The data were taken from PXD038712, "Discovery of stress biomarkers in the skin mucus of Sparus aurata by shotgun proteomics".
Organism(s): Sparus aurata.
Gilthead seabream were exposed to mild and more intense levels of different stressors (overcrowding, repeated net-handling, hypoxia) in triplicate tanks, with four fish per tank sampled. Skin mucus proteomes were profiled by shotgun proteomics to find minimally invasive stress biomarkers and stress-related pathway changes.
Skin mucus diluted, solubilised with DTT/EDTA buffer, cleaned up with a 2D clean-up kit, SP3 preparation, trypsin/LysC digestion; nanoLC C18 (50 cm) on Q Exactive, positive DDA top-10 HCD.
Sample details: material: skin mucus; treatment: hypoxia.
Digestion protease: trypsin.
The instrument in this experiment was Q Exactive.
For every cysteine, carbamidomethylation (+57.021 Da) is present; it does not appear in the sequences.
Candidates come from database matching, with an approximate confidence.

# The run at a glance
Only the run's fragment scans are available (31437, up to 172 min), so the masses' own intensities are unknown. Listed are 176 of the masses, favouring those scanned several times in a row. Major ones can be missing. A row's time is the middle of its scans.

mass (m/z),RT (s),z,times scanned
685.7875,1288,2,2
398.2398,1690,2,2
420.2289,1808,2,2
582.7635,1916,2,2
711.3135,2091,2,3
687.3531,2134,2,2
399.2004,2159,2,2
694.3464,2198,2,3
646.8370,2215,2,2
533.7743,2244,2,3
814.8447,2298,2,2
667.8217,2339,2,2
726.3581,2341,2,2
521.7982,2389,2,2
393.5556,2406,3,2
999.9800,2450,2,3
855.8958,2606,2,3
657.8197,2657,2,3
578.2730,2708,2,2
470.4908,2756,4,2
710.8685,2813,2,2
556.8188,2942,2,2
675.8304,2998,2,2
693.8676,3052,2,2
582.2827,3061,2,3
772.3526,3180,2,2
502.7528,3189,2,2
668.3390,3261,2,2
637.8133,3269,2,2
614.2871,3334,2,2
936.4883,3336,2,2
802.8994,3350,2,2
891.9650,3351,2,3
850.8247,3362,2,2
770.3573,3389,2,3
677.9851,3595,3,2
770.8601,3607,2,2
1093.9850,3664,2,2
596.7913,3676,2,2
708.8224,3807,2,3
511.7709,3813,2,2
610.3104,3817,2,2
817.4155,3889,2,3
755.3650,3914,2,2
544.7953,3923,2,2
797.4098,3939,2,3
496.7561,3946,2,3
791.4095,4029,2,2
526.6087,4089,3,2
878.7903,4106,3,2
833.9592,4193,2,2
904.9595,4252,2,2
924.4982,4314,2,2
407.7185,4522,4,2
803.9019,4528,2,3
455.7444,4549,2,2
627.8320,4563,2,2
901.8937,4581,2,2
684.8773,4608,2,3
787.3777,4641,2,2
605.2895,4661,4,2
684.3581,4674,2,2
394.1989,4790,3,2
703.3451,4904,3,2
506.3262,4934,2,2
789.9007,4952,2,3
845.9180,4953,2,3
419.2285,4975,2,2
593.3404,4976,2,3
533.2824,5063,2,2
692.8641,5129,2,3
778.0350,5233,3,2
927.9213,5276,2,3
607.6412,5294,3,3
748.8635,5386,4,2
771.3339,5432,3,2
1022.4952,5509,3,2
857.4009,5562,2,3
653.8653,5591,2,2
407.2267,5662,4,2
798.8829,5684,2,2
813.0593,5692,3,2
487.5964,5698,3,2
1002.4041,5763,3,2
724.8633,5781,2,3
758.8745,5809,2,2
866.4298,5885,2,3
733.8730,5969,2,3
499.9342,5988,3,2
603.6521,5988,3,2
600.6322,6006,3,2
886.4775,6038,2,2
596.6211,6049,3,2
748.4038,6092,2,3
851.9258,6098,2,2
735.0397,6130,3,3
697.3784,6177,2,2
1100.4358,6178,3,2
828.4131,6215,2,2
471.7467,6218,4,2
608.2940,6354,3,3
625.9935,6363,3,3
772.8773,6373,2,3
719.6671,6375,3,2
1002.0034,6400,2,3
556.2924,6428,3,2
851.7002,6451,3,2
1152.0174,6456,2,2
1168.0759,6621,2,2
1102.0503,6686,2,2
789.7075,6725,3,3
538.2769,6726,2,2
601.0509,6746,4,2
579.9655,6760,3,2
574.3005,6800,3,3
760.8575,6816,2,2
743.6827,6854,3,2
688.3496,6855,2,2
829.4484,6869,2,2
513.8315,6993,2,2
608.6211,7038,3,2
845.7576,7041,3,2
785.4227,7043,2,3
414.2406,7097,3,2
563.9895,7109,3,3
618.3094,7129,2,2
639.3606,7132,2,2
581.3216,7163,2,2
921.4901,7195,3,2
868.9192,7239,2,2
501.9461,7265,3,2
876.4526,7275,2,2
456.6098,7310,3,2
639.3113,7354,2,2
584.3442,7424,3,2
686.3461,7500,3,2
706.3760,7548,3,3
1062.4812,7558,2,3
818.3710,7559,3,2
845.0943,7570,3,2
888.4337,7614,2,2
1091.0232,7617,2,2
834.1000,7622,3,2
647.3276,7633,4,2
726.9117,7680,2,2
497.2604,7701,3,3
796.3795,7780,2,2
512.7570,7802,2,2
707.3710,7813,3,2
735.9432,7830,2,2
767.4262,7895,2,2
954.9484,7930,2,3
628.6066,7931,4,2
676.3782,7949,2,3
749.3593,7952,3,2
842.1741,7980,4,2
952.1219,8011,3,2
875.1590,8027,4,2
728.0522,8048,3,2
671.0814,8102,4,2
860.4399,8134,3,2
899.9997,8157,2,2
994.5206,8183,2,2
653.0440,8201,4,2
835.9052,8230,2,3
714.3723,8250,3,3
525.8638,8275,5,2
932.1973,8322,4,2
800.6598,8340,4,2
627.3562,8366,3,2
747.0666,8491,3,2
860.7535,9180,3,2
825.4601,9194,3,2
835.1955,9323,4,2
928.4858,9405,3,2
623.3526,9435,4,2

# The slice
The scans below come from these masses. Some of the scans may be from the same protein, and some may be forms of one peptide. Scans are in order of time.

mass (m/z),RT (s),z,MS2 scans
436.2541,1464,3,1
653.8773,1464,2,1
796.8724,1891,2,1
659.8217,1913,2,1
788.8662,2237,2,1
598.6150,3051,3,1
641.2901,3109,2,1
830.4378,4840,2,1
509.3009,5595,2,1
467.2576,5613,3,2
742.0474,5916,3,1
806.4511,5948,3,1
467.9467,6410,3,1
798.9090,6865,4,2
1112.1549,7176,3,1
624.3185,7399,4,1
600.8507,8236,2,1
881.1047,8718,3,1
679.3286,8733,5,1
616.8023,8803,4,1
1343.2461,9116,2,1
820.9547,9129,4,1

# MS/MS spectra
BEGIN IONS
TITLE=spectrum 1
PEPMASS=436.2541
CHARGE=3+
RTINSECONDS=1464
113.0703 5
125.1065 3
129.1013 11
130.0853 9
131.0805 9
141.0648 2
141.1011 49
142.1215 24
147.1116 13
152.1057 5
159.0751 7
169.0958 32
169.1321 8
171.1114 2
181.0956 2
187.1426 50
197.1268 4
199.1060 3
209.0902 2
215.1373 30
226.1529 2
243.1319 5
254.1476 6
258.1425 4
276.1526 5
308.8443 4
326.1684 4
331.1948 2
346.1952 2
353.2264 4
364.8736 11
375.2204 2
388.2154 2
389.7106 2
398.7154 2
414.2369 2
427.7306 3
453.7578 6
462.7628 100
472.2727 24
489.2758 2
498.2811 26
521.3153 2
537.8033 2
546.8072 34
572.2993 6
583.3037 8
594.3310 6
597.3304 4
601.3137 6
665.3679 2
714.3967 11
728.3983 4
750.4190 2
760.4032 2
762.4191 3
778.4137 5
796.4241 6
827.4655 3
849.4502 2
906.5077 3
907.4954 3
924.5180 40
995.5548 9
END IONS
Rank 1: ITPAPVRPSGPSK
Reliability: almost certain
From: Coatomer subunit delta (ARCN1, A0A671UKN7)
Annotation: 147.1116 y(1) | 331.1948 y(3) | 388.2154 y(4) | 572.2993 y(6) | 728.3983 y(7) | 827.4655 y(8) | 414.2369 y(8)++ | 924.5180 y(9) | 462.7628 y(9)++ | 995.5548 y(10) | 498.2811 y(10)++ | 546.8072 y(11)++ | 364.8736 y(11)+++ | 597.3304 y(12)++ | 215.1373 b(2) | 129.1013 y(1)-H2O | 130.0853 y(1)-NH3 | 906.5077 y(9)-H2O | 907.4954 y(9)-NH3 | 453.7578 y(9)-H2O++ | 489.2758 y(10)-H2O++ | 537.8033 y(11)-H2O++ | 197.1268 b(2)-H2O | 187.1426 a(2) | 141.1011 internal-PA-CO | 169.0958 internal-PA | 171.1114 internal-TP-CO | 181.0956 internal-TP-H2O | 199.1060 internal-TP | 353.2264 internal-PVR | 521.3153 internal-PAPVR | 594.3310 internal-PVRPSG

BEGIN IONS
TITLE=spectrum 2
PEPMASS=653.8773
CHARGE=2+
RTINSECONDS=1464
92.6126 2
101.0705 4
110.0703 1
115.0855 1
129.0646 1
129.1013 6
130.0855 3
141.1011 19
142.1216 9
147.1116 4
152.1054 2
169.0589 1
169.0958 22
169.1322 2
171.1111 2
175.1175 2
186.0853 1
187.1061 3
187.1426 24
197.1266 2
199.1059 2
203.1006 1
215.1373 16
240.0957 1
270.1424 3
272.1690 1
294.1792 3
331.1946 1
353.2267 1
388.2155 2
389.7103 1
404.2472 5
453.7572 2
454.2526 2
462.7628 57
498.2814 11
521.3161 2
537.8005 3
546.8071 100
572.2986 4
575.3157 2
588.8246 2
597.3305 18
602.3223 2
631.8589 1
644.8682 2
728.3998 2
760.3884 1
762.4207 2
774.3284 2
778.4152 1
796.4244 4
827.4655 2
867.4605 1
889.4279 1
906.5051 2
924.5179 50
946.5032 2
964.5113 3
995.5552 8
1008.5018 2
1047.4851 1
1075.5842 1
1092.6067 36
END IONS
The same neutral mass as scan 1, in a different charge state and at about the same time. Recurring here: that scan's y(7), y(8), y(9), y(9)++, y(10), y(10)++, y(11)++ and y(12)++.
Rank 1: ITPAPVRPSGPSK
Reliability: almost certain
From: Coatomer subunit delta (ARCN1, A0A671UKN7)
Annotation: 147.1116 y(1) | 331.1946 y(3) | 388.2155 y(4) | 572.2986 y(6) | 728.3998 y(7) | 827.4655 y(8) | 924.5179 y(9) | 462.7628 y(9)++ | 995.5552 y(10) | 498.2814 y(10)++ | 1092.6067 y(11) | 546.8071 y(11)++ | 597.3305 y(12)++ | 215.1373 b(2) | 129.1013 y(1)-H2O | 130.0855 y(1)-NH3 | 906.5051 y(9)-H2O | 453.7572 y(9)-H2O++ | 454.2526 y(9)-NH3++ | 1075.5842 y(11)-NH3 | 537.8005 y(11)-H2O++ | 197.1266 b(2)-H2O | 294.1792 b(3)-H2O | 187.1426 a(2) | 644.8682 parent-H2O++ | 141.1011 internal-PA-CO | 169.0958 internal-PA | 171.1111 internal-TP-CO | 199.1059 internal-TP | 270.1424 internal-TPA | 353.2267 internal-PVR | 521.3161 internal-PAPVR

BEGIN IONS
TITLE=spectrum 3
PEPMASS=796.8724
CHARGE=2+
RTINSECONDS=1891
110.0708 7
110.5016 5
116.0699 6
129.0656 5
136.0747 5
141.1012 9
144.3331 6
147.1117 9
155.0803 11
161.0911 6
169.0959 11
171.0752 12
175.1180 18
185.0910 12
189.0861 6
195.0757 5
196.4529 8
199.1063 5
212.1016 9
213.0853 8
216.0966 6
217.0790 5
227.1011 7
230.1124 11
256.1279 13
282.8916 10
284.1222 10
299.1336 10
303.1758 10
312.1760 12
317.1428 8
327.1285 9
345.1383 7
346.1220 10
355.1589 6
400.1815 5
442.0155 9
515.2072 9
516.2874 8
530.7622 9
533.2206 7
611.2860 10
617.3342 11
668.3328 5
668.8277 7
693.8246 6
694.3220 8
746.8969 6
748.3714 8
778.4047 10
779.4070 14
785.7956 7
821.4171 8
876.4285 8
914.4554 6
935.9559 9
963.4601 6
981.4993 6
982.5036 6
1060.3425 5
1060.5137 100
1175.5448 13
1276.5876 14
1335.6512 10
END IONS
Rank 1: STQTDPSQMTNVQR
Reliability: almost certain
From: Junction plakoglobin a (JUP, A0A671TTF4)
Annotation: 175.1180 y(1) | 303.1758 y(2) | 516.2874 y(4) | 617.3342 y(5) | 748.3714 y(6) | 876.4285 y(7) | 963.4601 y(8) | 1060.5137 y(9) | 530.7622 y(9)++ | 1175.5448 y(10) | 1276.5876 y(11) | 189.0861 b(2) | 317.1428 b(3) | 533.2206 b(5) | 693.8246 y(12)-H2O++ | 694.3220 y(12)-NH3++ | 171.0752 b(2)-H2O | 299.1336 b(3)-H2O | 400.1815 b(4)-H2O | 515.2072 b(5)-H2O | 161.0911 a(2) | 185.0910 internal-PS | 212.1016 internal-TQ-H2O | 213.0853 internal-DP | 216.0966 internal-SQ | 217.0790 internal-TD | 230.1124 internal-TQ | 327.1285 internal-QTD-H2O | 345.1383 internal-QTD

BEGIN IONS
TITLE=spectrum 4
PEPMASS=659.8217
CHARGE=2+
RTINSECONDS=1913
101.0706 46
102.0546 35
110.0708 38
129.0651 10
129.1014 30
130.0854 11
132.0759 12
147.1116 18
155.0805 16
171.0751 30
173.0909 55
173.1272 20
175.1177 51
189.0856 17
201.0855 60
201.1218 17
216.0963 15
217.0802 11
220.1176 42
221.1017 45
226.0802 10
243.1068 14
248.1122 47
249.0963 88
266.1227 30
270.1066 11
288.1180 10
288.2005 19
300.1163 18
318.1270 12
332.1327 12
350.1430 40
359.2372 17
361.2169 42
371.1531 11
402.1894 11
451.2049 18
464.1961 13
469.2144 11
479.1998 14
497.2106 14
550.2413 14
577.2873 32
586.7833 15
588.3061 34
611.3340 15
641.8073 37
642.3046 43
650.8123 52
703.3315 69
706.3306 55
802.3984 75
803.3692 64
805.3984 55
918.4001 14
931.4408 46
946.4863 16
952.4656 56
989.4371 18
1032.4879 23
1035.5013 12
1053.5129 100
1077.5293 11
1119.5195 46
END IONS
Rank 1: QHTFVETDSVR
Reliability: almost certain
From: Coatomer subunit delta (ARCN1, A0A671UKN7)
Annotation: 175.1177 y(1) | 361.2169 y(3) | 577.2873 y(5) | 706.3306 y(6) | 805.3984 y(7) | 952.4656 y(8) | 1053.5129 y(9) | 266.1227 b(2) | 1035.5013 y(9)-H2O | 586.7833 y(10)-H2O++ | 248.1122 b(2)-H2O | 249.0963 b(2)-NH3 | 350.1430 b(3)-NH3 | 497.2106 b(4)-NH3 | 101.0706 a(1) | 650.8123 parent-H2O++ | 102.0546 immonium E | 110.0708 immonium H

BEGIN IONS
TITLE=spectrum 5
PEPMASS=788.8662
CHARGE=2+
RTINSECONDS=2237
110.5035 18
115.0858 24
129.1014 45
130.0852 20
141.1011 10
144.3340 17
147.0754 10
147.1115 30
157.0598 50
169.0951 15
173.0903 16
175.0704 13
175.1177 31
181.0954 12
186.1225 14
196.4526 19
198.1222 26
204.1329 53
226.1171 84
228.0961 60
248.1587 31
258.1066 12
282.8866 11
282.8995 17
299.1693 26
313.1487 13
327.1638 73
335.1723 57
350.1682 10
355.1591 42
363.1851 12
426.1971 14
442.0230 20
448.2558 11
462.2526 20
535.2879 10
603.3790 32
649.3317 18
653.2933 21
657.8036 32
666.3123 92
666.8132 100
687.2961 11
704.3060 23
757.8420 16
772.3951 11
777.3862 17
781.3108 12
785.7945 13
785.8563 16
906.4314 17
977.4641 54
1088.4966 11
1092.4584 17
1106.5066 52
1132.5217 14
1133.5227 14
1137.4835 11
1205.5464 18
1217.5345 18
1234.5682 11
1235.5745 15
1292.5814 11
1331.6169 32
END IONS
Rank 1: SSAPQEAEQNSIMGK
Reliability: almost certain
From: F-actin-uncapping protein LRRC16A-like (LOC115579032, A0A671THM7)
Annotation: 147.1115 y(1) | 204.1329 y(2) | 335.1723 y(3) | 448.2558 y(4) | 535.2879 y(5) | 649.3317 y(6) | 777.3862 y(7) | 906.4314 y(8) | 977.4641 y(9) | 1106.5066 y(10) | 1234.5682 y(11) | 1331.6169 y(12) | 666.3123 y(12)++ | 175.0704 b(2) | 129.1014 y(1)-H2O | 130.0852 y(1)-NH3 | 186.1225 y(2)-H2O | 1088.4966 y(10)-H2O | 1217.5345 y(11)-NH3 | 657.8036 y(12)-NH3++ | 157.0598 b(2)-H2O | 228.0961 b(3)-H2O | 147.0754 a(2) | 141.1011 internal-AP-CO | 169.0951 internal-AP | 198.1222 internal-PQ-CO | 226.1171 internal-PQ | 258.1066 internal-QE | 355.1591 internal-PQE | 426.1971 internal-APQE | 666.8132 y(12)++ isotope | 1235.5745 y(11) isotope

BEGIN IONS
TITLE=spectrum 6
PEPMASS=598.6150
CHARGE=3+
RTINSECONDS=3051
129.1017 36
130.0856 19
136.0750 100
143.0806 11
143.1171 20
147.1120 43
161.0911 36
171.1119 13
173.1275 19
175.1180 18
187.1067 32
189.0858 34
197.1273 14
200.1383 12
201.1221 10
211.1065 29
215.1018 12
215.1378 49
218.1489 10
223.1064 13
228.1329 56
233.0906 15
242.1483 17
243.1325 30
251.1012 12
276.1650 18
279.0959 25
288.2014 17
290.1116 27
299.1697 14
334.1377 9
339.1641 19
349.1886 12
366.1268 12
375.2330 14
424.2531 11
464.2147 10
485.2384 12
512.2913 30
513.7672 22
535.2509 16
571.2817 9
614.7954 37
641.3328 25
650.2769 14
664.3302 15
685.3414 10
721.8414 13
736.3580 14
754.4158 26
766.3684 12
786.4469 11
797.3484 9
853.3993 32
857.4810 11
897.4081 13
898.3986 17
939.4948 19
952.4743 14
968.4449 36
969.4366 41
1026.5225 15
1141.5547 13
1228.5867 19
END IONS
Rank 1: TSYDVSDSGQLEHVTR
Reliability: almost certain
From: ATP-dependent 6-phosphofructokinase (PFKP, A0A671Z1C6)
Annotation: 175.1180 y(1) | 276.1650 y(2) | 375.2330 y(3) | 512.2913 y(4) | 641.3328 y(5) | 754.4158 y(6) | 939.4948 y(8) | 1026.5225 y(9) | 513.7672 y(9)++ | 1141.5547 y(10) | 571.2817 y(10)++ | 1228.5867 y(11) | 614.7954 y(11)++ | 664.3302 y(12)++ | 721.8414 y(13)++ | 189.0858 b(2) | 334.1377 b(3)-H2O | 161.0911 a(2) | 897.4081 parent++ | 299.1697 internal-GQL | 366.1268 internal-SYD | 136.0750 immonium Y

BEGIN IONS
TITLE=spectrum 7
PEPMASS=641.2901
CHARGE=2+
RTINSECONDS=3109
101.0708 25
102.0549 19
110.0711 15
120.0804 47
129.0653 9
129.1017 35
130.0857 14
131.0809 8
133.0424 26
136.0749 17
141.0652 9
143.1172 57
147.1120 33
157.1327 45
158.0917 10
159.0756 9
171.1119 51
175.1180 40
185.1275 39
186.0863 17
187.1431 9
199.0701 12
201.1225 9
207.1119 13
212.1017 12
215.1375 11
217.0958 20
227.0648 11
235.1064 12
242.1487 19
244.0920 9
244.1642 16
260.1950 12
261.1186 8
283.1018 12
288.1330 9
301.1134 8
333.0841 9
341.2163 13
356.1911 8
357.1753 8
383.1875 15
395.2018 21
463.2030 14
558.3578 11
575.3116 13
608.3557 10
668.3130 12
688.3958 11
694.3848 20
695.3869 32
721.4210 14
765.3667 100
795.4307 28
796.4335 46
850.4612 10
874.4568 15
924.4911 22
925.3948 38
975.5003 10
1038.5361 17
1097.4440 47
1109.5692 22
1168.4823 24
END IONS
Rank 1: IAGDCPCLGYR
Reliability: almost certain
From: Long-chain-fatty-acid--CoA ligase (acsl2, A0A671VFU4)
Annotation: 175.1180 y(1) | 395.2018 y(3) | 668.3130 y(5) | 765.3667 y(6) | 383.1875 y(6)++ | 925.3948 y(7) | 463.2030 y(7)++ | 1097.4440 y(9) | 1168.4823 y(10) | 185.1275 b(2) | 242.1487 b(3) | 357.1753 b(4) | 158.0917 y(1)-NH3 | 157.1327 a(2) | 244.0920 internal-AGD | 333.0841 internal-GDC | 133.0424 immonium C(cam) | 136.0749 immonium Y

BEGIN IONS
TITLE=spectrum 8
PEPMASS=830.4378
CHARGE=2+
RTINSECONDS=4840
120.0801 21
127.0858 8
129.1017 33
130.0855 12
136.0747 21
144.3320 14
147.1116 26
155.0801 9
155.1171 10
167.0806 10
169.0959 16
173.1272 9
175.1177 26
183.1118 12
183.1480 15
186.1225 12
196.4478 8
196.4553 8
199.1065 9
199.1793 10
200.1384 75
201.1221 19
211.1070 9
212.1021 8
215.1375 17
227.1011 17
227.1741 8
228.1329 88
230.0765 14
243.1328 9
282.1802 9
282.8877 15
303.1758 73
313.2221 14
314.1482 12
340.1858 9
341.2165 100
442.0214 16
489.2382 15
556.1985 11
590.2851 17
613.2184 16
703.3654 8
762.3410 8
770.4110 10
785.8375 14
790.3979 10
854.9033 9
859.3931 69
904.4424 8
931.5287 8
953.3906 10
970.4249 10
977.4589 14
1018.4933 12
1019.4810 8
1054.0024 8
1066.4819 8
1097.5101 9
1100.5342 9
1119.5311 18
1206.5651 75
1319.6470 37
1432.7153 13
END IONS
Rank 1: NLLISTNNSLTADQR
Reliability: almost certain
From: Formin homology 2 domain containing 1 (FHOD1, A0A671UMW4)
Annotation: 175.1177 y(1) | 303.1758 y(2) | 489.2382 y(4) | 590.2851 y(5) | 703.3654 y(6) | 790.3979 y(7) | 904.4424 y(8) | 1018.4933 y(9) | 1119.5311 y(10) | 1206.5651 y(11) | 1319.6470 y(12) | 228.1329 b(2) | 341.2165 b(3) | 211.1070 b(2)-NH3 | 200.1384 a(2) | 313.2221 a(3) | 173.1272 internal-IS-CO | 183.1118 internal-IS-H2O | 199.1793 internal-LL-CO | 201.1221 internal-IS | 215.1375 internal-LT | 227.1741 internal-LL

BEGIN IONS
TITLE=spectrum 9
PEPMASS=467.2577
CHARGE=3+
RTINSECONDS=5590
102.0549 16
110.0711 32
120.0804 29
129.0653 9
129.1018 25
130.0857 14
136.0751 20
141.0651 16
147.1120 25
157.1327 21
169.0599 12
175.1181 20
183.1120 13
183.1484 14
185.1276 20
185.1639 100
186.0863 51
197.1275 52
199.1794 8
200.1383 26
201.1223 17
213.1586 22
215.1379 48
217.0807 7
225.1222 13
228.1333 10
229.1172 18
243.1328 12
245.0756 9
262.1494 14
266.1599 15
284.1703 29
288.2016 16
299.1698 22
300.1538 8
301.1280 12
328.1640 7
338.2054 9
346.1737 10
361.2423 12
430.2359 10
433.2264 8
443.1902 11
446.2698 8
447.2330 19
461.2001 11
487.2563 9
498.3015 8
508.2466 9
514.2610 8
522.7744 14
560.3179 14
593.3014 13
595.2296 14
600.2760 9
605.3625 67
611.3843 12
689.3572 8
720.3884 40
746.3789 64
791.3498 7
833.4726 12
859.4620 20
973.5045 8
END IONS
Rank 1: ELIANLGEIYHK
Reliability: almost certain
From: EH domain-containing protein 1 (EHD1, A0A671WGY5)
Annotation: 147.1120 y(1) | 284.1703 y(2) | 447.2330 y(3) | 560.3179 y(4) | 689.3572 y(5) | 746.3789 y(6) | 859.4620 y(7) | 430.2359 y(7)++ | 973.5045 y(8) | 487.2563 y(8)++ | 522.7744 y(9)++ | 243.1328 b(2) | 129.1018 y(1)-H2O | 130.0857 y(1)-NH3 | 266.1599 y(2)-H2O | 514.2610 y(9)-NH3++ | 225.1222 b(2)-H2O | 338.2054 b(3)-H2O | 102.0549 a(1) | 215.1379 a(2) | 299.1698 internal-IAN | 300.1538 internal-LGE | 110.0711 immonium H | 136.0751 immonium Y

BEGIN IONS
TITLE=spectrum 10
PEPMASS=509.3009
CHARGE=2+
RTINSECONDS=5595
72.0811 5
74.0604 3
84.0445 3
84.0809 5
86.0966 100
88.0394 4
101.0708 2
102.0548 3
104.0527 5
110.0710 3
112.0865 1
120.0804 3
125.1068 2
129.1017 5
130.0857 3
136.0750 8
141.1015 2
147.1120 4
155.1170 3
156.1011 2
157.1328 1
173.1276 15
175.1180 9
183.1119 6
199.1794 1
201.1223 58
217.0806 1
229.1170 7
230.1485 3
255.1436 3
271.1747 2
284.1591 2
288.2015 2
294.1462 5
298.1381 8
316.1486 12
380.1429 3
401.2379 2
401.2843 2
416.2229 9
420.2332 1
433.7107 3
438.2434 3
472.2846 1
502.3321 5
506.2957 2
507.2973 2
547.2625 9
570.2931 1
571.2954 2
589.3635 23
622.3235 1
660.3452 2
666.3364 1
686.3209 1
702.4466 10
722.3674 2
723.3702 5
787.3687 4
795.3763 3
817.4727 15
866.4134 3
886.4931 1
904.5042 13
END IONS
Rank 1: LSDISTLLR
Reliability: almost certain
From: Apolipoprotein Eb (apoeb, A0A2R2UKZ3)
Annotation: 175.1180 y(1) | 288.2015 y(2) | 401.2843 y(3) | 502.3321 y(4) | 589.3635 y(5) | 702.4466 y(6) | 817.4727 y(7) | 904.5042 y(8) | 201.1223 b(2) | 316.1486 b(3) | 271.1747 y(2)-NH3 | 886.4931 y(8)-H2O | 183.1119 b(2)-H2O | 298.1381 b(3)-H2O | 173.1276 a(2) | 229.1170 internal-DI | 74.0604 immonium T | 86.0966 immonium L/I | 88.0394 immonium D | 112.0865 immonium R-NH3

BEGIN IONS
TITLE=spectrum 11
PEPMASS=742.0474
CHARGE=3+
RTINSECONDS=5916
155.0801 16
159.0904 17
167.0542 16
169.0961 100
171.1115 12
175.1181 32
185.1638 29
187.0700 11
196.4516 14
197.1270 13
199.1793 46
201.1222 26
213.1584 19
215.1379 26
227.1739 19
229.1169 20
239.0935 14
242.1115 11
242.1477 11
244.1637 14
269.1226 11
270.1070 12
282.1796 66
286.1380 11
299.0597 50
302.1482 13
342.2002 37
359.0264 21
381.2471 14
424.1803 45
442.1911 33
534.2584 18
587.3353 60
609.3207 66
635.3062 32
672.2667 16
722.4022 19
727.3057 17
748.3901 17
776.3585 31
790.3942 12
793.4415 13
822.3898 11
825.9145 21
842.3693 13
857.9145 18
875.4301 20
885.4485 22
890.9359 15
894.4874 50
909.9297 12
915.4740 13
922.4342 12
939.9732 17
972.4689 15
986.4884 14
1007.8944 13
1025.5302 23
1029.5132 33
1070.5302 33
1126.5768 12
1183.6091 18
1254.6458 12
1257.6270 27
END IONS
Rank 1: PAIVEAGGM[+15.9949]QALGQHLTGSSQR
Reliability: almost certain
From: Junction plakoglobin a (JUP, A0A671TTF4)
Annotation: 175.1181 y(1) | 534.2584 y(5) | 635.3062 y(6) | 748.3901 y(7) | 885.4485 y(8) | 1070.5302 y(10) | 1183.6091 y(11) | 1254.6458 y(12) | 822.3898 y(16)++ | 857.9145 y(17)++ | 922.4342 y(18)++ | 169.0961 b(2) | 282.1796 b(3) | 381.2471 b(4) | 790.3942 y(16)-CH4SO++ | 825.9145 y(17)-CH4SO++ | 242.1477 internal-ALG | 342.2002 internal-IVE

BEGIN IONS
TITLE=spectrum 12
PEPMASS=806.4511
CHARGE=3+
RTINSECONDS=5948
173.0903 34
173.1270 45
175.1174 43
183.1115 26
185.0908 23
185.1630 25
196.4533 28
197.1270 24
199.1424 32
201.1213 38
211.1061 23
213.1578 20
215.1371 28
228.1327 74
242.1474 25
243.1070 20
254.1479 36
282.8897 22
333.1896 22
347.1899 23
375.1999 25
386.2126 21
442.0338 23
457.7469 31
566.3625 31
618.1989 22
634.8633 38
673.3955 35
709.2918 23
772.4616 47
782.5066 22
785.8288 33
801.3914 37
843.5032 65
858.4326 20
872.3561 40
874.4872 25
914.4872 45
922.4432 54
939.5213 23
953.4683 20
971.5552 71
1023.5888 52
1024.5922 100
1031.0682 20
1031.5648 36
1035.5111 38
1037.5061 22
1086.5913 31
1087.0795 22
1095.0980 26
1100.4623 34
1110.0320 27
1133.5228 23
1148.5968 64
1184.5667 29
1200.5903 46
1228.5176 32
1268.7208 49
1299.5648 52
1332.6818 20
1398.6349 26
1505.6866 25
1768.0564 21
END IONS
Rank 1: not identified

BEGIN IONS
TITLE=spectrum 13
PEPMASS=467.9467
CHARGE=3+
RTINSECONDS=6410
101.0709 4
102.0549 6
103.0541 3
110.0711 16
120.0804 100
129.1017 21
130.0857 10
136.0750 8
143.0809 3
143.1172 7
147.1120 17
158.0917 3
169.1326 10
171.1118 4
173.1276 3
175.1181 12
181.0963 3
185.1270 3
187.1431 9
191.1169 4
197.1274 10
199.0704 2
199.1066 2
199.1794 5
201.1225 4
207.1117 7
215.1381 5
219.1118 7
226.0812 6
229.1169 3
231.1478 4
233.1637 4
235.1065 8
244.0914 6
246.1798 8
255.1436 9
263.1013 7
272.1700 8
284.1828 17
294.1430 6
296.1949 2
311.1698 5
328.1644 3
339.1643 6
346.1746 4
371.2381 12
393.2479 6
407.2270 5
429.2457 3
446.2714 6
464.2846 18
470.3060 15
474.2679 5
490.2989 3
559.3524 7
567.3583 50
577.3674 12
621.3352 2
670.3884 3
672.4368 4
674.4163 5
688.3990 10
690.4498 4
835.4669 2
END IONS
Rank 1: TLKPTFFPVVPR
Reliability: almost certain
From: Long-chain-fatty-acid--CoA ligase (acsl2, A0A671VFU4)
Annotation: 175.1181 y(1) | 272.1700 y(2) | 371.2381 y(3) | 470.3060 y(4) | 567.3583 y(5) | 284.1828 y(5)++ | 215.1381 b(2) | 688.3990 b(6) | 835.4669 b(7) | 158.0917 y(1)-NH3 | 255.1436 y(2)-NH3 | 197.1274 b(2)-H2O | 670.3884 b(6)-H2O | 187.1431 a(2) | 171.1118 internal-PT-CO | 181.0963 internal-PT-H2O | 199.1066 internal-PT | 296.1949 internal-PVV | 328.1644 internal-PTF-H2O | 346.1746 internal-PTF | 393.2479 internal-PVVP | 474.2679 internal-KPTF | 120.0804 immonium F

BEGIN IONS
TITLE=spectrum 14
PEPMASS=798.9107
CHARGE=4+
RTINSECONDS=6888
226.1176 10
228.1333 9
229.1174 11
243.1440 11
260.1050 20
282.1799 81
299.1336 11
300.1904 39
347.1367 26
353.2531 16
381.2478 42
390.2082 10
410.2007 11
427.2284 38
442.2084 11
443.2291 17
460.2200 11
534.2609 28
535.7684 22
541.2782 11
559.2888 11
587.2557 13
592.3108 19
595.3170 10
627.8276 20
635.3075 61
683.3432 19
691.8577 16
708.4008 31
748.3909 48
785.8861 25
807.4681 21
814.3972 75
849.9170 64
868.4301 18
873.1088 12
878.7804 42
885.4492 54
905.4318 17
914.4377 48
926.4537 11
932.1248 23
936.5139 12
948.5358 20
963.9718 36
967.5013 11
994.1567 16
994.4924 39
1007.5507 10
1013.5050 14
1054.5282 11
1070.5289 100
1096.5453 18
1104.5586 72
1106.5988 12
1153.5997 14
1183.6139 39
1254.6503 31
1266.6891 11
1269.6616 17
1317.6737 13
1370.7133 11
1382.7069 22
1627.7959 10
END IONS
Against scan 11, this peptide measures about 968.49 Da heavier. Recurring here: scan 11's y(5), y(6), y(7), y(8), y(10), y(11) and y(12).
Rank 1: VLSVCPSNKPAIVEAGGMQALGQHLTGSSQR
Reliability: almost certain
From: Junction plakoglobin a (JUP, A0A671TTF4)
Annotation: 390.2082 y(3) | 534.2609 y(5) | 635.3075 y(6) | 748.3909 y(7) | 885.4492 y(8) | 443.2291 y(8)++ | 1013.5050 y(9) | 1070.5289 y(10) | 535.7684 y(10)++ | 1183.6139 y(11) | 592.3108 y(11)++ | 1254.6503 y(12) | 627.8276 y(12)++ | 1382.7069 y(13) | 691.8577 y(13)++ | 785.8861 y(15)++ | 1627.7959 y(16) | 814.3972 y(16)++ | 849.9170 y(17)++ | 914.4377 y(18)++ | 963.9718 y(19)++ | 1104.5586 y(22)++ | 1317.6737 y(26)++ | 878.7804 y(26)+++ | 932.1248 y(27)+++ | 994.1567 y(29)+++ | 300.1904 b(3) | 559.2888 b(5) | 1153.5997 b(11) | 1266.6891 b(12) | 868.4301 y(8)-NH3 | 683.3432 y(13)-NH3++ | 905.4318 y(18)-H2O++ | 282.1799 b(3)-H2O | 381.2478 b(4)-H2O | 541.2782 b(5)-H2O | 967.5013 b(9)-H2O | 229.1174 internal-VE | 243.1440 internal-NK | 260.1050 internal-VC | 299.1336 internal-PSN | 347.1367 internal-SVC | 427.2284 internal-PSNK | 460.2200 internal-LSVC | 595.3170 internal-PSNKPA | 994.4924 y(29)+++ isotope

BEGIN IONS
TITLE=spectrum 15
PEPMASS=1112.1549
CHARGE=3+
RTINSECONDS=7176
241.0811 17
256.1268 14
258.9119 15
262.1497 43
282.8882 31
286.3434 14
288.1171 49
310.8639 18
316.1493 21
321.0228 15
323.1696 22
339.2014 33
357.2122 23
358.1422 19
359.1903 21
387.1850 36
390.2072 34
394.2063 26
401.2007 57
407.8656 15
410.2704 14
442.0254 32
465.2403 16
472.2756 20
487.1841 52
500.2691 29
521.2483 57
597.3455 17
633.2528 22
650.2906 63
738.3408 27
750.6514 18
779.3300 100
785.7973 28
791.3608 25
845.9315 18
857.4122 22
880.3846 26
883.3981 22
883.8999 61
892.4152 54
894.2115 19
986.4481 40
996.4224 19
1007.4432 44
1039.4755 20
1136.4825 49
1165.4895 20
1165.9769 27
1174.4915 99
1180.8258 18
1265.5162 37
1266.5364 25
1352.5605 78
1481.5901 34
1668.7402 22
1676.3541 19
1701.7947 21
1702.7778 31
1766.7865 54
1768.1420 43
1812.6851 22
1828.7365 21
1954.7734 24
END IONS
Rank 1: unknown

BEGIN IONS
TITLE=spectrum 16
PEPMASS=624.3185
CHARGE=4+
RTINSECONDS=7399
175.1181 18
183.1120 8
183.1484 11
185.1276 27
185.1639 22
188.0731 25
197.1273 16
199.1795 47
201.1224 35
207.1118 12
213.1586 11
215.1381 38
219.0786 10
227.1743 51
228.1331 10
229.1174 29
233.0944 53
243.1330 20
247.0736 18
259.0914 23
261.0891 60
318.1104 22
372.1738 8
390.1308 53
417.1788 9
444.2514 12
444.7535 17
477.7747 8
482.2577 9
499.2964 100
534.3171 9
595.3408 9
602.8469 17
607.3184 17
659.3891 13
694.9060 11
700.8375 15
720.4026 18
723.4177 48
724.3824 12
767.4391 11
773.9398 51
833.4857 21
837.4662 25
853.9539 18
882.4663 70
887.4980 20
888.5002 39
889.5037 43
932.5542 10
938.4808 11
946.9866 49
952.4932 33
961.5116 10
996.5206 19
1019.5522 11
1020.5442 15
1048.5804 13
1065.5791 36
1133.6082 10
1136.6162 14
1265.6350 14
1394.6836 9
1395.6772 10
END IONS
Rank 1: MEEIVEGCTGALHILARDPINR
Reliability: almost certain
From: Junction plakoglobin a (JUP, A0A671TTF4)
Annotation: 175.1181 y(1) | 499.2964 y(4) | 477.7747 y(8)++ | 534.3171 y(9)++ | 602.8469 y(10)++ | 659.3891 y(11)++ | 694.9060 y(12)++ | 723.4177 y(13)++ | 773.9398 y(14)++ | 853.9539 y(15)++ | 882.4663 y(16)++ | 946.9866 y(17)++ | 996.5206 y(18)++ | 261.0891 b(2) | 390.1308 b(3) | 938.4808 y(17)-NH3++ | 233.0944 a(2) | 185.1276 internal-AL | 185.1639 internal-IV-CO | 199.1795 internal-IL-CO | 201.1224 internal-VE-CO | 213.1586 internal-IV | 215.1381 internal-EI-CO | 227.1743 internal-IL | 228.1331 internal-IN | 229.1174 internal-VE | 243.1330 internal-EI | 259.0914 internal-EE | 372.1738 internal-EEI

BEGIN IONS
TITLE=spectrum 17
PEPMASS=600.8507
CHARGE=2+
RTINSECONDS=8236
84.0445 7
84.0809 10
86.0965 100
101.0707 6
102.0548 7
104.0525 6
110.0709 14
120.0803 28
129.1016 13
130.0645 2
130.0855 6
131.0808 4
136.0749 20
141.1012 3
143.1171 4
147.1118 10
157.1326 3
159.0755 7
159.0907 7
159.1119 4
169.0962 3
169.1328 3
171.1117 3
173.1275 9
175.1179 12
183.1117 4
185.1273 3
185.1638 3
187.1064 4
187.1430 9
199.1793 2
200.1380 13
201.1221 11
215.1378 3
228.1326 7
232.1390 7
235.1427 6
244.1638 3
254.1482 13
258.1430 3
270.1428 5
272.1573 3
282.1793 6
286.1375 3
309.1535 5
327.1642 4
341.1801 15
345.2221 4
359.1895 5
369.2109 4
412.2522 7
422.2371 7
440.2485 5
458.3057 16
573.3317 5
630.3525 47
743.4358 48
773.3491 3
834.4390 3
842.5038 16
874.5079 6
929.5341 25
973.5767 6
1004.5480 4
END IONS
Rank 1: ASLSVLGDILGR
Reliability: almost certain
From: Alpha-2-macroglobulin domain-containing protein (LOC115568597, A0A671V1M2)
Annotation: 175.1179 y(1) | 232.1390 y(2) | 345.2221 y(3) | 458.3057 y(4) | 573.3317 y(5) | 630.3525 y(6) | 743.4358 y(7) | 842.5038 y(8) | 929.5341 y(9) | 159.0755 b(2) | 272.1573 b(3) | 359.1895 b(4) | 254.1482 b(3)-H2O | 341.1801 b(4)-H2O | 440.2485 b(5)-H2O | 131.0808 a(2) | 244.1638 a(3) | 143.1171 internal-LG-CO | 159.1119 internal-SV-CO | 169.0962 internal-SV-H2O | 171.1117 internal-LG | 173.1275 internal-SL-CO | 183.1117 internal-SL-H2O | 187.1064 internal-SV | 201.1221 internal-SL | 286.1375 internal-LGD | 86.0965 immonium L/I

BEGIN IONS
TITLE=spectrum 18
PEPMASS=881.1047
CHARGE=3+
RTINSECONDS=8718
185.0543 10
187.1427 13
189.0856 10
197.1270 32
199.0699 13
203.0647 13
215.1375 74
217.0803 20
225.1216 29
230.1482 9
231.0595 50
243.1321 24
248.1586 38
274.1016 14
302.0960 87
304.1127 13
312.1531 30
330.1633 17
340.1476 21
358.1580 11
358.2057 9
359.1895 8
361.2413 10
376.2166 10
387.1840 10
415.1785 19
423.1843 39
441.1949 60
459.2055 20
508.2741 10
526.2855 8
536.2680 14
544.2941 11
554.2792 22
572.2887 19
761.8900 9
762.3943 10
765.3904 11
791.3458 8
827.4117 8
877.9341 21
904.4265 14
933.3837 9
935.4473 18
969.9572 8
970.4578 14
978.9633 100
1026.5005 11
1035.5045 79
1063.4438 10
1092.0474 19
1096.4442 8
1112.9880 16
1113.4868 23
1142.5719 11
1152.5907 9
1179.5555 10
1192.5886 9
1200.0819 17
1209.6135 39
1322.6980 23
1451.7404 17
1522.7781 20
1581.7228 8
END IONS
Rank 1: ELDTLISDTMAELGTYRENIQTK
Reliability: almost certain
From: Apolipoprotein Eb (apoeb, A0A2R2UKZ3)
Annotation: 248.1586 y(2) | 376.2166 y(3) | 1152.5907 y(9) | 1209.6135 y(10) | 1322.6980 y(11) | 1451.7404 y(12) | 1522.7781 y(13) | 761.8900 y(13)++ | 827.4117 y(14)++ | 877.9341 y(15)++ | 935.4473 y(16)++ | 978.9633 y(17)++ | 1035.5045 y(18)++ | 1092.0474 y(19)++ | 1142.5719 y(20)++ | 1200.0819 y(21)++ | 243.1321 b(2) | 358.1580 b(3) | 459.2055 b(4) | 572.2887 b(5) | 230.1482 y(2)-H2O | 358.2057 y(3)-H2O | 359.1895 y(3)-NH3 | 1192.5886 y(10)-NH3 | 969.9572 y(17)-H2O++ | 1026.5005 y(18)-H2O++ | 225.1216 b(2)-H2O | 340.1476 b(3)-H2O | 441.1949 b(4)-H2O | 554.2792 b(5)-H2O | 970.4578 b(9)-H2O | 215.1375 a(2) | 330.1633 a(3) | 544.2941 a(5) | 185.0543 internal-SD-H2O | 189.0856 internal-DT-CO | 199.0699 internal-DT-H2O | 203.0647 internal-SD | 217.0803 internal-DT | 304.1127 internal-SDT | 762.3943 y(13)++ isotope

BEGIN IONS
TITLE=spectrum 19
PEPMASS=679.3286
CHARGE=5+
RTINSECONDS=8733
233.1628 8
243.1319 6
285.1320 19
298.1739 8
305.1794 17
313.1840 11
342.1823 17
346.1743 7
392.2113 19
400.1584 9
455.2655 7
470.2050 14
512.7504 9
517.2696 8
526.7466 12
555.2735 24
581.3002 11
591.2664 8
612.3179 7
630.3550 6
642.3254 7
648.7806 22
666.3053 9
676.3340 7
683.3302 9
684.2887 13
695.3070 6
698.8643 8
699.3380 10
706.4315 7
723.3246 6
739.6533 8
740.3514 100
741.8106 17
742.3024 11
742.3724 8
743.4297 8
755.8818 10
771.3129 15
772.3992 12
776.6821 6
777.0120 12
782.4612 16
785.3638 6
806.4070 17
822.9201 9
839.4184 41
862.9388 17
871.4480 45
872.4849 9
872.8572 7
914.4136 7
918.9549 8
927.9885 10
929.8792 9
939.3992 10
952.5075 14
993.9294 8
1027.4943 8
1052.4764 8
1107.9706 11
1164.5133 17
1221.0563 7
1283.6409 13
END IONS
Rank 1: FHDFHSPALEDADFDNKPMLLLVGQYSTGK
Reliability: almost certain
From: EH domain-containing protein 1 (EHD1, A0A671WGY5)
Annotation: 305.1794 y(3) | 392.2113 y(4) | 555.2735 y(5) | 683.3302 y(6) | 740.3514 y(7) | 839.4184 y(8) | 952.5075 y(9) | 285.1320 b(2) | 400.1584 b(3) | 684.2887 b(5) | 771.3129 b(6) | 939.3992 b(8) | 470.2050 b(8)++ | 1052.4764 b(9) | 526.7466 b(9)++ | 591.2664 b(10)++ | 648.7806 b(11)++ | 741.8106 b(13)++ | 872.8572 b(15)++ | 929.8792 b(16)++ | 993.9294 b(17)++ | 695.3070 b(18)+++ | 1107.9706 b(19)++ | 1164.5133 b(20)++ | 776.6821 b(20)+++ | 1221.0563 b(21)++ | 666.3053 y(6)-NH3 | 723.3246 y(7)-NH3 | 243.1319 internal-LE | 342.1823 internal-PML | 455.2655 internal-PMLL | 777.0120 b(20)+++ isotope

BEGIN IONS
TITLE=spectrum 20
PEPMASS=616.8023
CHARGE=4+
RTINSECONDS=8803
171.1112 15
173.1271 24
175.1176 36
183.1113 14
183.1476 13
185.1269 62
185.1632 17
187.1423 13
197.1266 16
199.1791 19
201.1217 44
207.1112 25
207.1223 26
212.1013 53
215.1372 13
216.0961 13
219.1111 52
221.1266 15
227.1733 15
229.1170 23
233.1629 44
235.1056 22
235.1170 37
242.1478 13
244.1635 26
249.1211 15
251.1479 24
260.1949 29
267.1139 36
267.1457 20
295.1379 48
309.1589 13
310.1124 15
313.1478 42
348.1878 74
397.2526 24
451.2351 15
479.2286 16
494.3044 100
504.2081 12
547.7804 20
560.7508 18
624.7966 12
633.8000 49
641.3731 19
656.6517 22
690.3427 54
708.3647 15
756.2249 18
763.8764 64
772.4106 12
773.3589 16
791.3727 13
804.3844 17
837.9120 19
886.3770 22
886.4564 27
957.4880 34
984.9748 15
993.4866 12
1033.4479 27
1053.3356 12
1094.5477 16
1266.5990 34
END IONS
Rank 1: LAYMPNTFFIGDHANMFPHLK
Reliability: almost certain
From: UDP-N-acetylglucosamine--peptide N-acetylglucosaminyltransferase 110 kDa subunit (OGT, A0A671W747)
Annotation: 260.1949 y(2) | 397.2526 y(3) | 494.3044 y(4) | 641.3731 y(5) | 772.4106 y(6) | 886.4564 y(7) | 957.4880 y(8) | 1094.5477 y(9) | 547.7804 y(9)++ | 1266.5990 y(11) | 633.8000 y(11)++ | 690.3427 y(12)++ | 763.8764 y(13)++ | 993.4866 y(17)++ | 185.1269 b(2) | 348.1878 b(3) | 479.2286 b(4) | 791.3727 b(7) | 773.3589 b(20)+++ | 624.7966 y(11)-H2O++ | 984.9748 y(17)-NH3++ | 451.2351 a(4) | 171.1112 internal-IG | 207.1112 internal-AY-CO | 207.1223 internal-PH-CO | 212.1013 internal-PN | 216.0961 internal-NT | 221.1266 internal-TF-CO | 235.1056 internal-AY | 235.1170 internal-PH | 249.1211 internal-TF | 251.1479 internal-HL | 295.1379 internal-PNT-H2O | 310.1124 internal-GDH | 313.1478 internal-PNT

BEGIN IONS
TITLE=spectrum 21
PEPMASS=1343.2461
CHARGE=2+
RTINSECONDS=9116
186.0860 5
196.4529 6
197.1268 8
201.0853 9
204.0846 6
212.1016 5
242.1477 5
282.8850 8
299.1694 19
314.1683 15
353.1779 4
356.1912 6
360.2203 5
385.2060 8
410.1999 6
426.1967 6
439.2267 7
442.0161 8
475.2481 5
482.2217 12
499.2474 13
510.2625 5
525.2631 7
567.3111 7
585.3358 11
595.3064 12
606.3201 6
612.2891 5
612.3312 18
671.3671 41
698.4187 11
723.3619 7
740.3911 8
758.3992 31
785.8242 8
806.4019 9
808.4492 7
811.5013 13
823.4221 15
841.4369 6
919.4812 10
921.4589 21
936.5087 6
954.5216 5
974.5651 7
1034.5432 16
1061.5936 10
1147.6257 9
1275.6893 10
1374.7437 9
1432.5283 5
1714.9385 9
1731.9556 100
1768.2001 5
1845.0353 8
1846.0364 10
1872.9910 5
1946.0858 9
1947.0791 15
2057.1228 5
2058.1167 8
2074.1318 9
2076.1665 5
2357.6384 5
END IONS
Rank 1: AEIANLQTIPLFVQLLYSPVDNVK
Reliability: almost certain
From: Junction plakoglobin a (JUP, A0A671TTF4)
Annotation: 360.2203 y(3) | 475.2481 y(4) | 671.3671 y(6) | 758.3992 y(7) | 921.4589 y(8) | 1034.5432 y(9) | 1147.6257 y(10) | 1275.6893 y(11) | 1374.7437 y(12) | 1731.9556 y(15) | 1845.0353 y(16) | 1946.0858 y(17) | 2074.1318 y(18) | 201.0853 b(2) | 314.1683 b(3) | 385.2060 b(4) | 499.2474 b(5) | 612.3312 b(6) | 740.3911 b(7) | 841.4369 b(8) | 954.5216 b(9) | 1714.9385 y(15)-NH3 | 2057.1228 y(18)-NH3 | 482.2217 b(5)-NH3 | 595.3064 b(6)-NH3 | 723.3619 b(7)-NH3 | 823.4221 b(8)-H2O | 936.5087 b(9)-H2O | 186.0860 internal-AN | 197.1268 internal-PV | 242.1477 internal-LQ | 299.1694 internal-IAN | 356.1912 internal-NLQ | 426.1967 internal-PVDN | 525.2631 internal-PVDNV | 585.3358 internal-PLFVQ | 698.4187 internal-PLFVQL | 1846.0364 y(16) isotope | 1947.0791 y(17) isotope | 2058.1167 y(18)-NH3 isotope

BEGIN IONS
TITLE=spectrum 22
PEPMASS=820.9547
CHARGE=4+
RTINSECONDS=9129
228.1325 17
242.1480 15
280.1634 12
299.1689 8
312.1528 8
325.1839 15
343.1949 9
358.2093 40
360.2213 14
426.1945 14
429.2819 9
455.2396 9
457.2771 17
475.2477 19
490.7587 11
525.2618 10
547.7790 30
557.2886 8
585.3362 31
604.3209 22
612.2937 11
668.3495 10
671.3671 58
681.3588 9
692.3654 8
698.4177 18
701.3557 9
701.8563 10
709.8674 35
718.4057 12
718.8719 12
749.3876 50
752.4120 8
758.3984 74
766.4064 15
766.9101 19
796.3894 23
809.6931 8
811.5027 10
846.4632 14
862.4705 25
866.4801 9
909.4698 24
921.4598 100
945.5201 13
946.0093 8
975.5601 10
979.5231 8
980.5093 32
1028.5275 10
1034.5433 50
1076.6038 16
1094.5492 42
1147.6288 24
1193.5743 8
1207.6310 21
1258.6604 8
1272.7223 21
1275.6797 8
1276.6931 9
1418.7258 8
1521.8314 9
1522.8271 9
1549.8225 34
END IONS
Relative to scan 21, the neutral mass is about 595.31 Da heavier. The peaks in common include that scan's y(3), y(4), y(6), y(7), y(8), y(9), y(10) and y(11). Moved by the same mass: scan 21's b(2) to 796.3894 (b(7) here), b(3) to 909.4698 (b(8) here), b(4) to 980.5093 (b(9) here), b(5) to 1094.5492 (b(10) here), b(6) to 1207.6310 (b(11) here).
Rank 1: DPINRAEIANLQTIPLFVQLLYSPVDNVK
Reliability: almost certain
From: Junction plakoglobin a (JUP, A0A671TTF4)
Annotation: 360.2213 y(3) | 475.2477 y(4) | 671.3671 y(6) | 758.3984 y(7) | 921.4598 y(8) | 1034.5433 y(9) | 1147.6288 y(10) | 1275.6797 y(11) | 1521.8314 y(13) | 866.4801 y(15)++ | 796.3894 b(7) | 909.4698 b(8) | 455.2396 b(8)++ | 980.5093 b(9) | 490.7587 b(9)++ | 1094.5492 b(10) | 547.7790 b(10)++ | 1207.6310 b(11) | 604.3209 b(11)++ | 668.3495 b(12)++ | 718.8719 b(13)++ | 1549.8225 b(14) | 343.1949 y(3)-NH3 | 557.2886 y(5)-NH3 | 1258.6604 y(11)-NH3 | 752.4120 y(13)-H2O++ | 1418.7258 b(13)-H2O | 709.8674 b(13)-H2O++ | 766.4064 b(14)-H2O++ | 228.1325 internal-IN | 242.1480 internal-LQ | 299.1689 internal-IAN | 312.1528 internal-PVD | 325.1839 internal-PIN | 358.2093 internal-PLF | 426.1945 internal-PVDN | 457.2771 internal-PLFV | 525.2618 internal-PVDNV | 585.3362 internal-PLFVQ | 681.3588 internal-PINRAE | 698.4177 internal-PLFVQL | 766.9101 b(14)-H2O++ isotope | 1276.6931 y(11) isotope | 1522.8271 y(13) isotope

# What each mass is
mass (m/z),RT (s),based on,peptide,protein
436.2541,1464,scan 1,ITPAPVRPSGPSK,ARCN1
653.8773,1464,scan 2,ITPAPVRPSGPSK,ARCN1
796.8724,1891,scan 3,STQTDPSQMTNVQR,JUP
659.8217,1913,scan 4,QHTFVETDSVR,ARCN1
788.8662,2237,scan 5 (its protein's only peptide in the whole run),SSAPQEAEQNSIMGK,F-actin-uncapping protein LRRC16A-like (A0A671THM7) (rests on one peptide)
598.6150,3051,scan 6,TSYDVSDSGQLEHVTR,PFKP
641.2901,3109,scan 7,IAGDCPCLGYR,acsl2
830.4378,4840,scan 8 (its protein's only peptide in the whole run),NLLISTNNSLTADQR,FHOD1 (rests on one peptide)
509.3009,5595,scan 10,LSDISTLLR,apoeb
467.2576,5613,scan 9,ELIANLGEIYHK,EHD1
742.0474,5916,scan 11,PAIVEAGGM[+15.9949]QALGQHLTGSSQR,JUP
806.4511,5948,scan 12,unknown,-
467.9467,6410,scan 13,TLKPTFFPVVPR,acsl2
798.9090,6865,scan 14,VLSVCPSNKPAIVEAGGMQALGQHLTGSSQR,JUP
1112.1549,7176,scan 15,unknown,-
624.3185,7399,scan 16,MEEIVEGCTGALHILARDPINR,JUP
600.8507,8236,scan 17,ASLSVLGDILGR,Alpha-2-macroglobulin domain-containing protein (A0A671V1M2)
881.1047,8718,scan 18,ELDTLISDTMAELGTYRENIQTK,apoeb
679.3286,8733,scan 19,FHDFHSPALEDADFDNKPMLLLVGQYSTGK,EHD1
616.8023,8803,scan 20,LAYMPNTFFIGDHANMFPHLK,OGT
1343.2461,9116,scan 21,AEIANLQTIPLFVQLLYSPVDNVK,JUP
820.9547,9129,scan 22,DPINRAEIANLQTIPLFVQLLYSPVDNVK,JUP

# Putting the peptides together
- Scans 1, 2 and 4: 2 peptides of Coatomer subunit delta (ARCN1, A0A671UKN7). These scans cover residues 57-67 and 224-236 of its 522 residues.
- Scans 3, 11, 14, 16, 21 and 22: 6 peptides of Junction plakoglobin a (JUP, A0A671TTF4). These scans cover residues 89-102, 324-354 and 542-587 of its 724 residues.
- Scans 7 and 13: 2 peptides of Long-chain-fatty-acid--CoA ligase (acsl2, A0A671VFU4). These scans cover residues 120-130 and 375-386 of its 716 residues.
- Scans 9 and 19: 2 peptides of EH domain-containing protein 1 (EHD1, A0A671WGY5). These scans cover residues 37-66 and 325-336 of its 532 residues.
- Scans 10 and 18: 2 peptides of Apolipoprotein Eb (apoeb, A0A2R2UKZ3). These scans cover residues 64-86 and 201-209 of its 276 residues.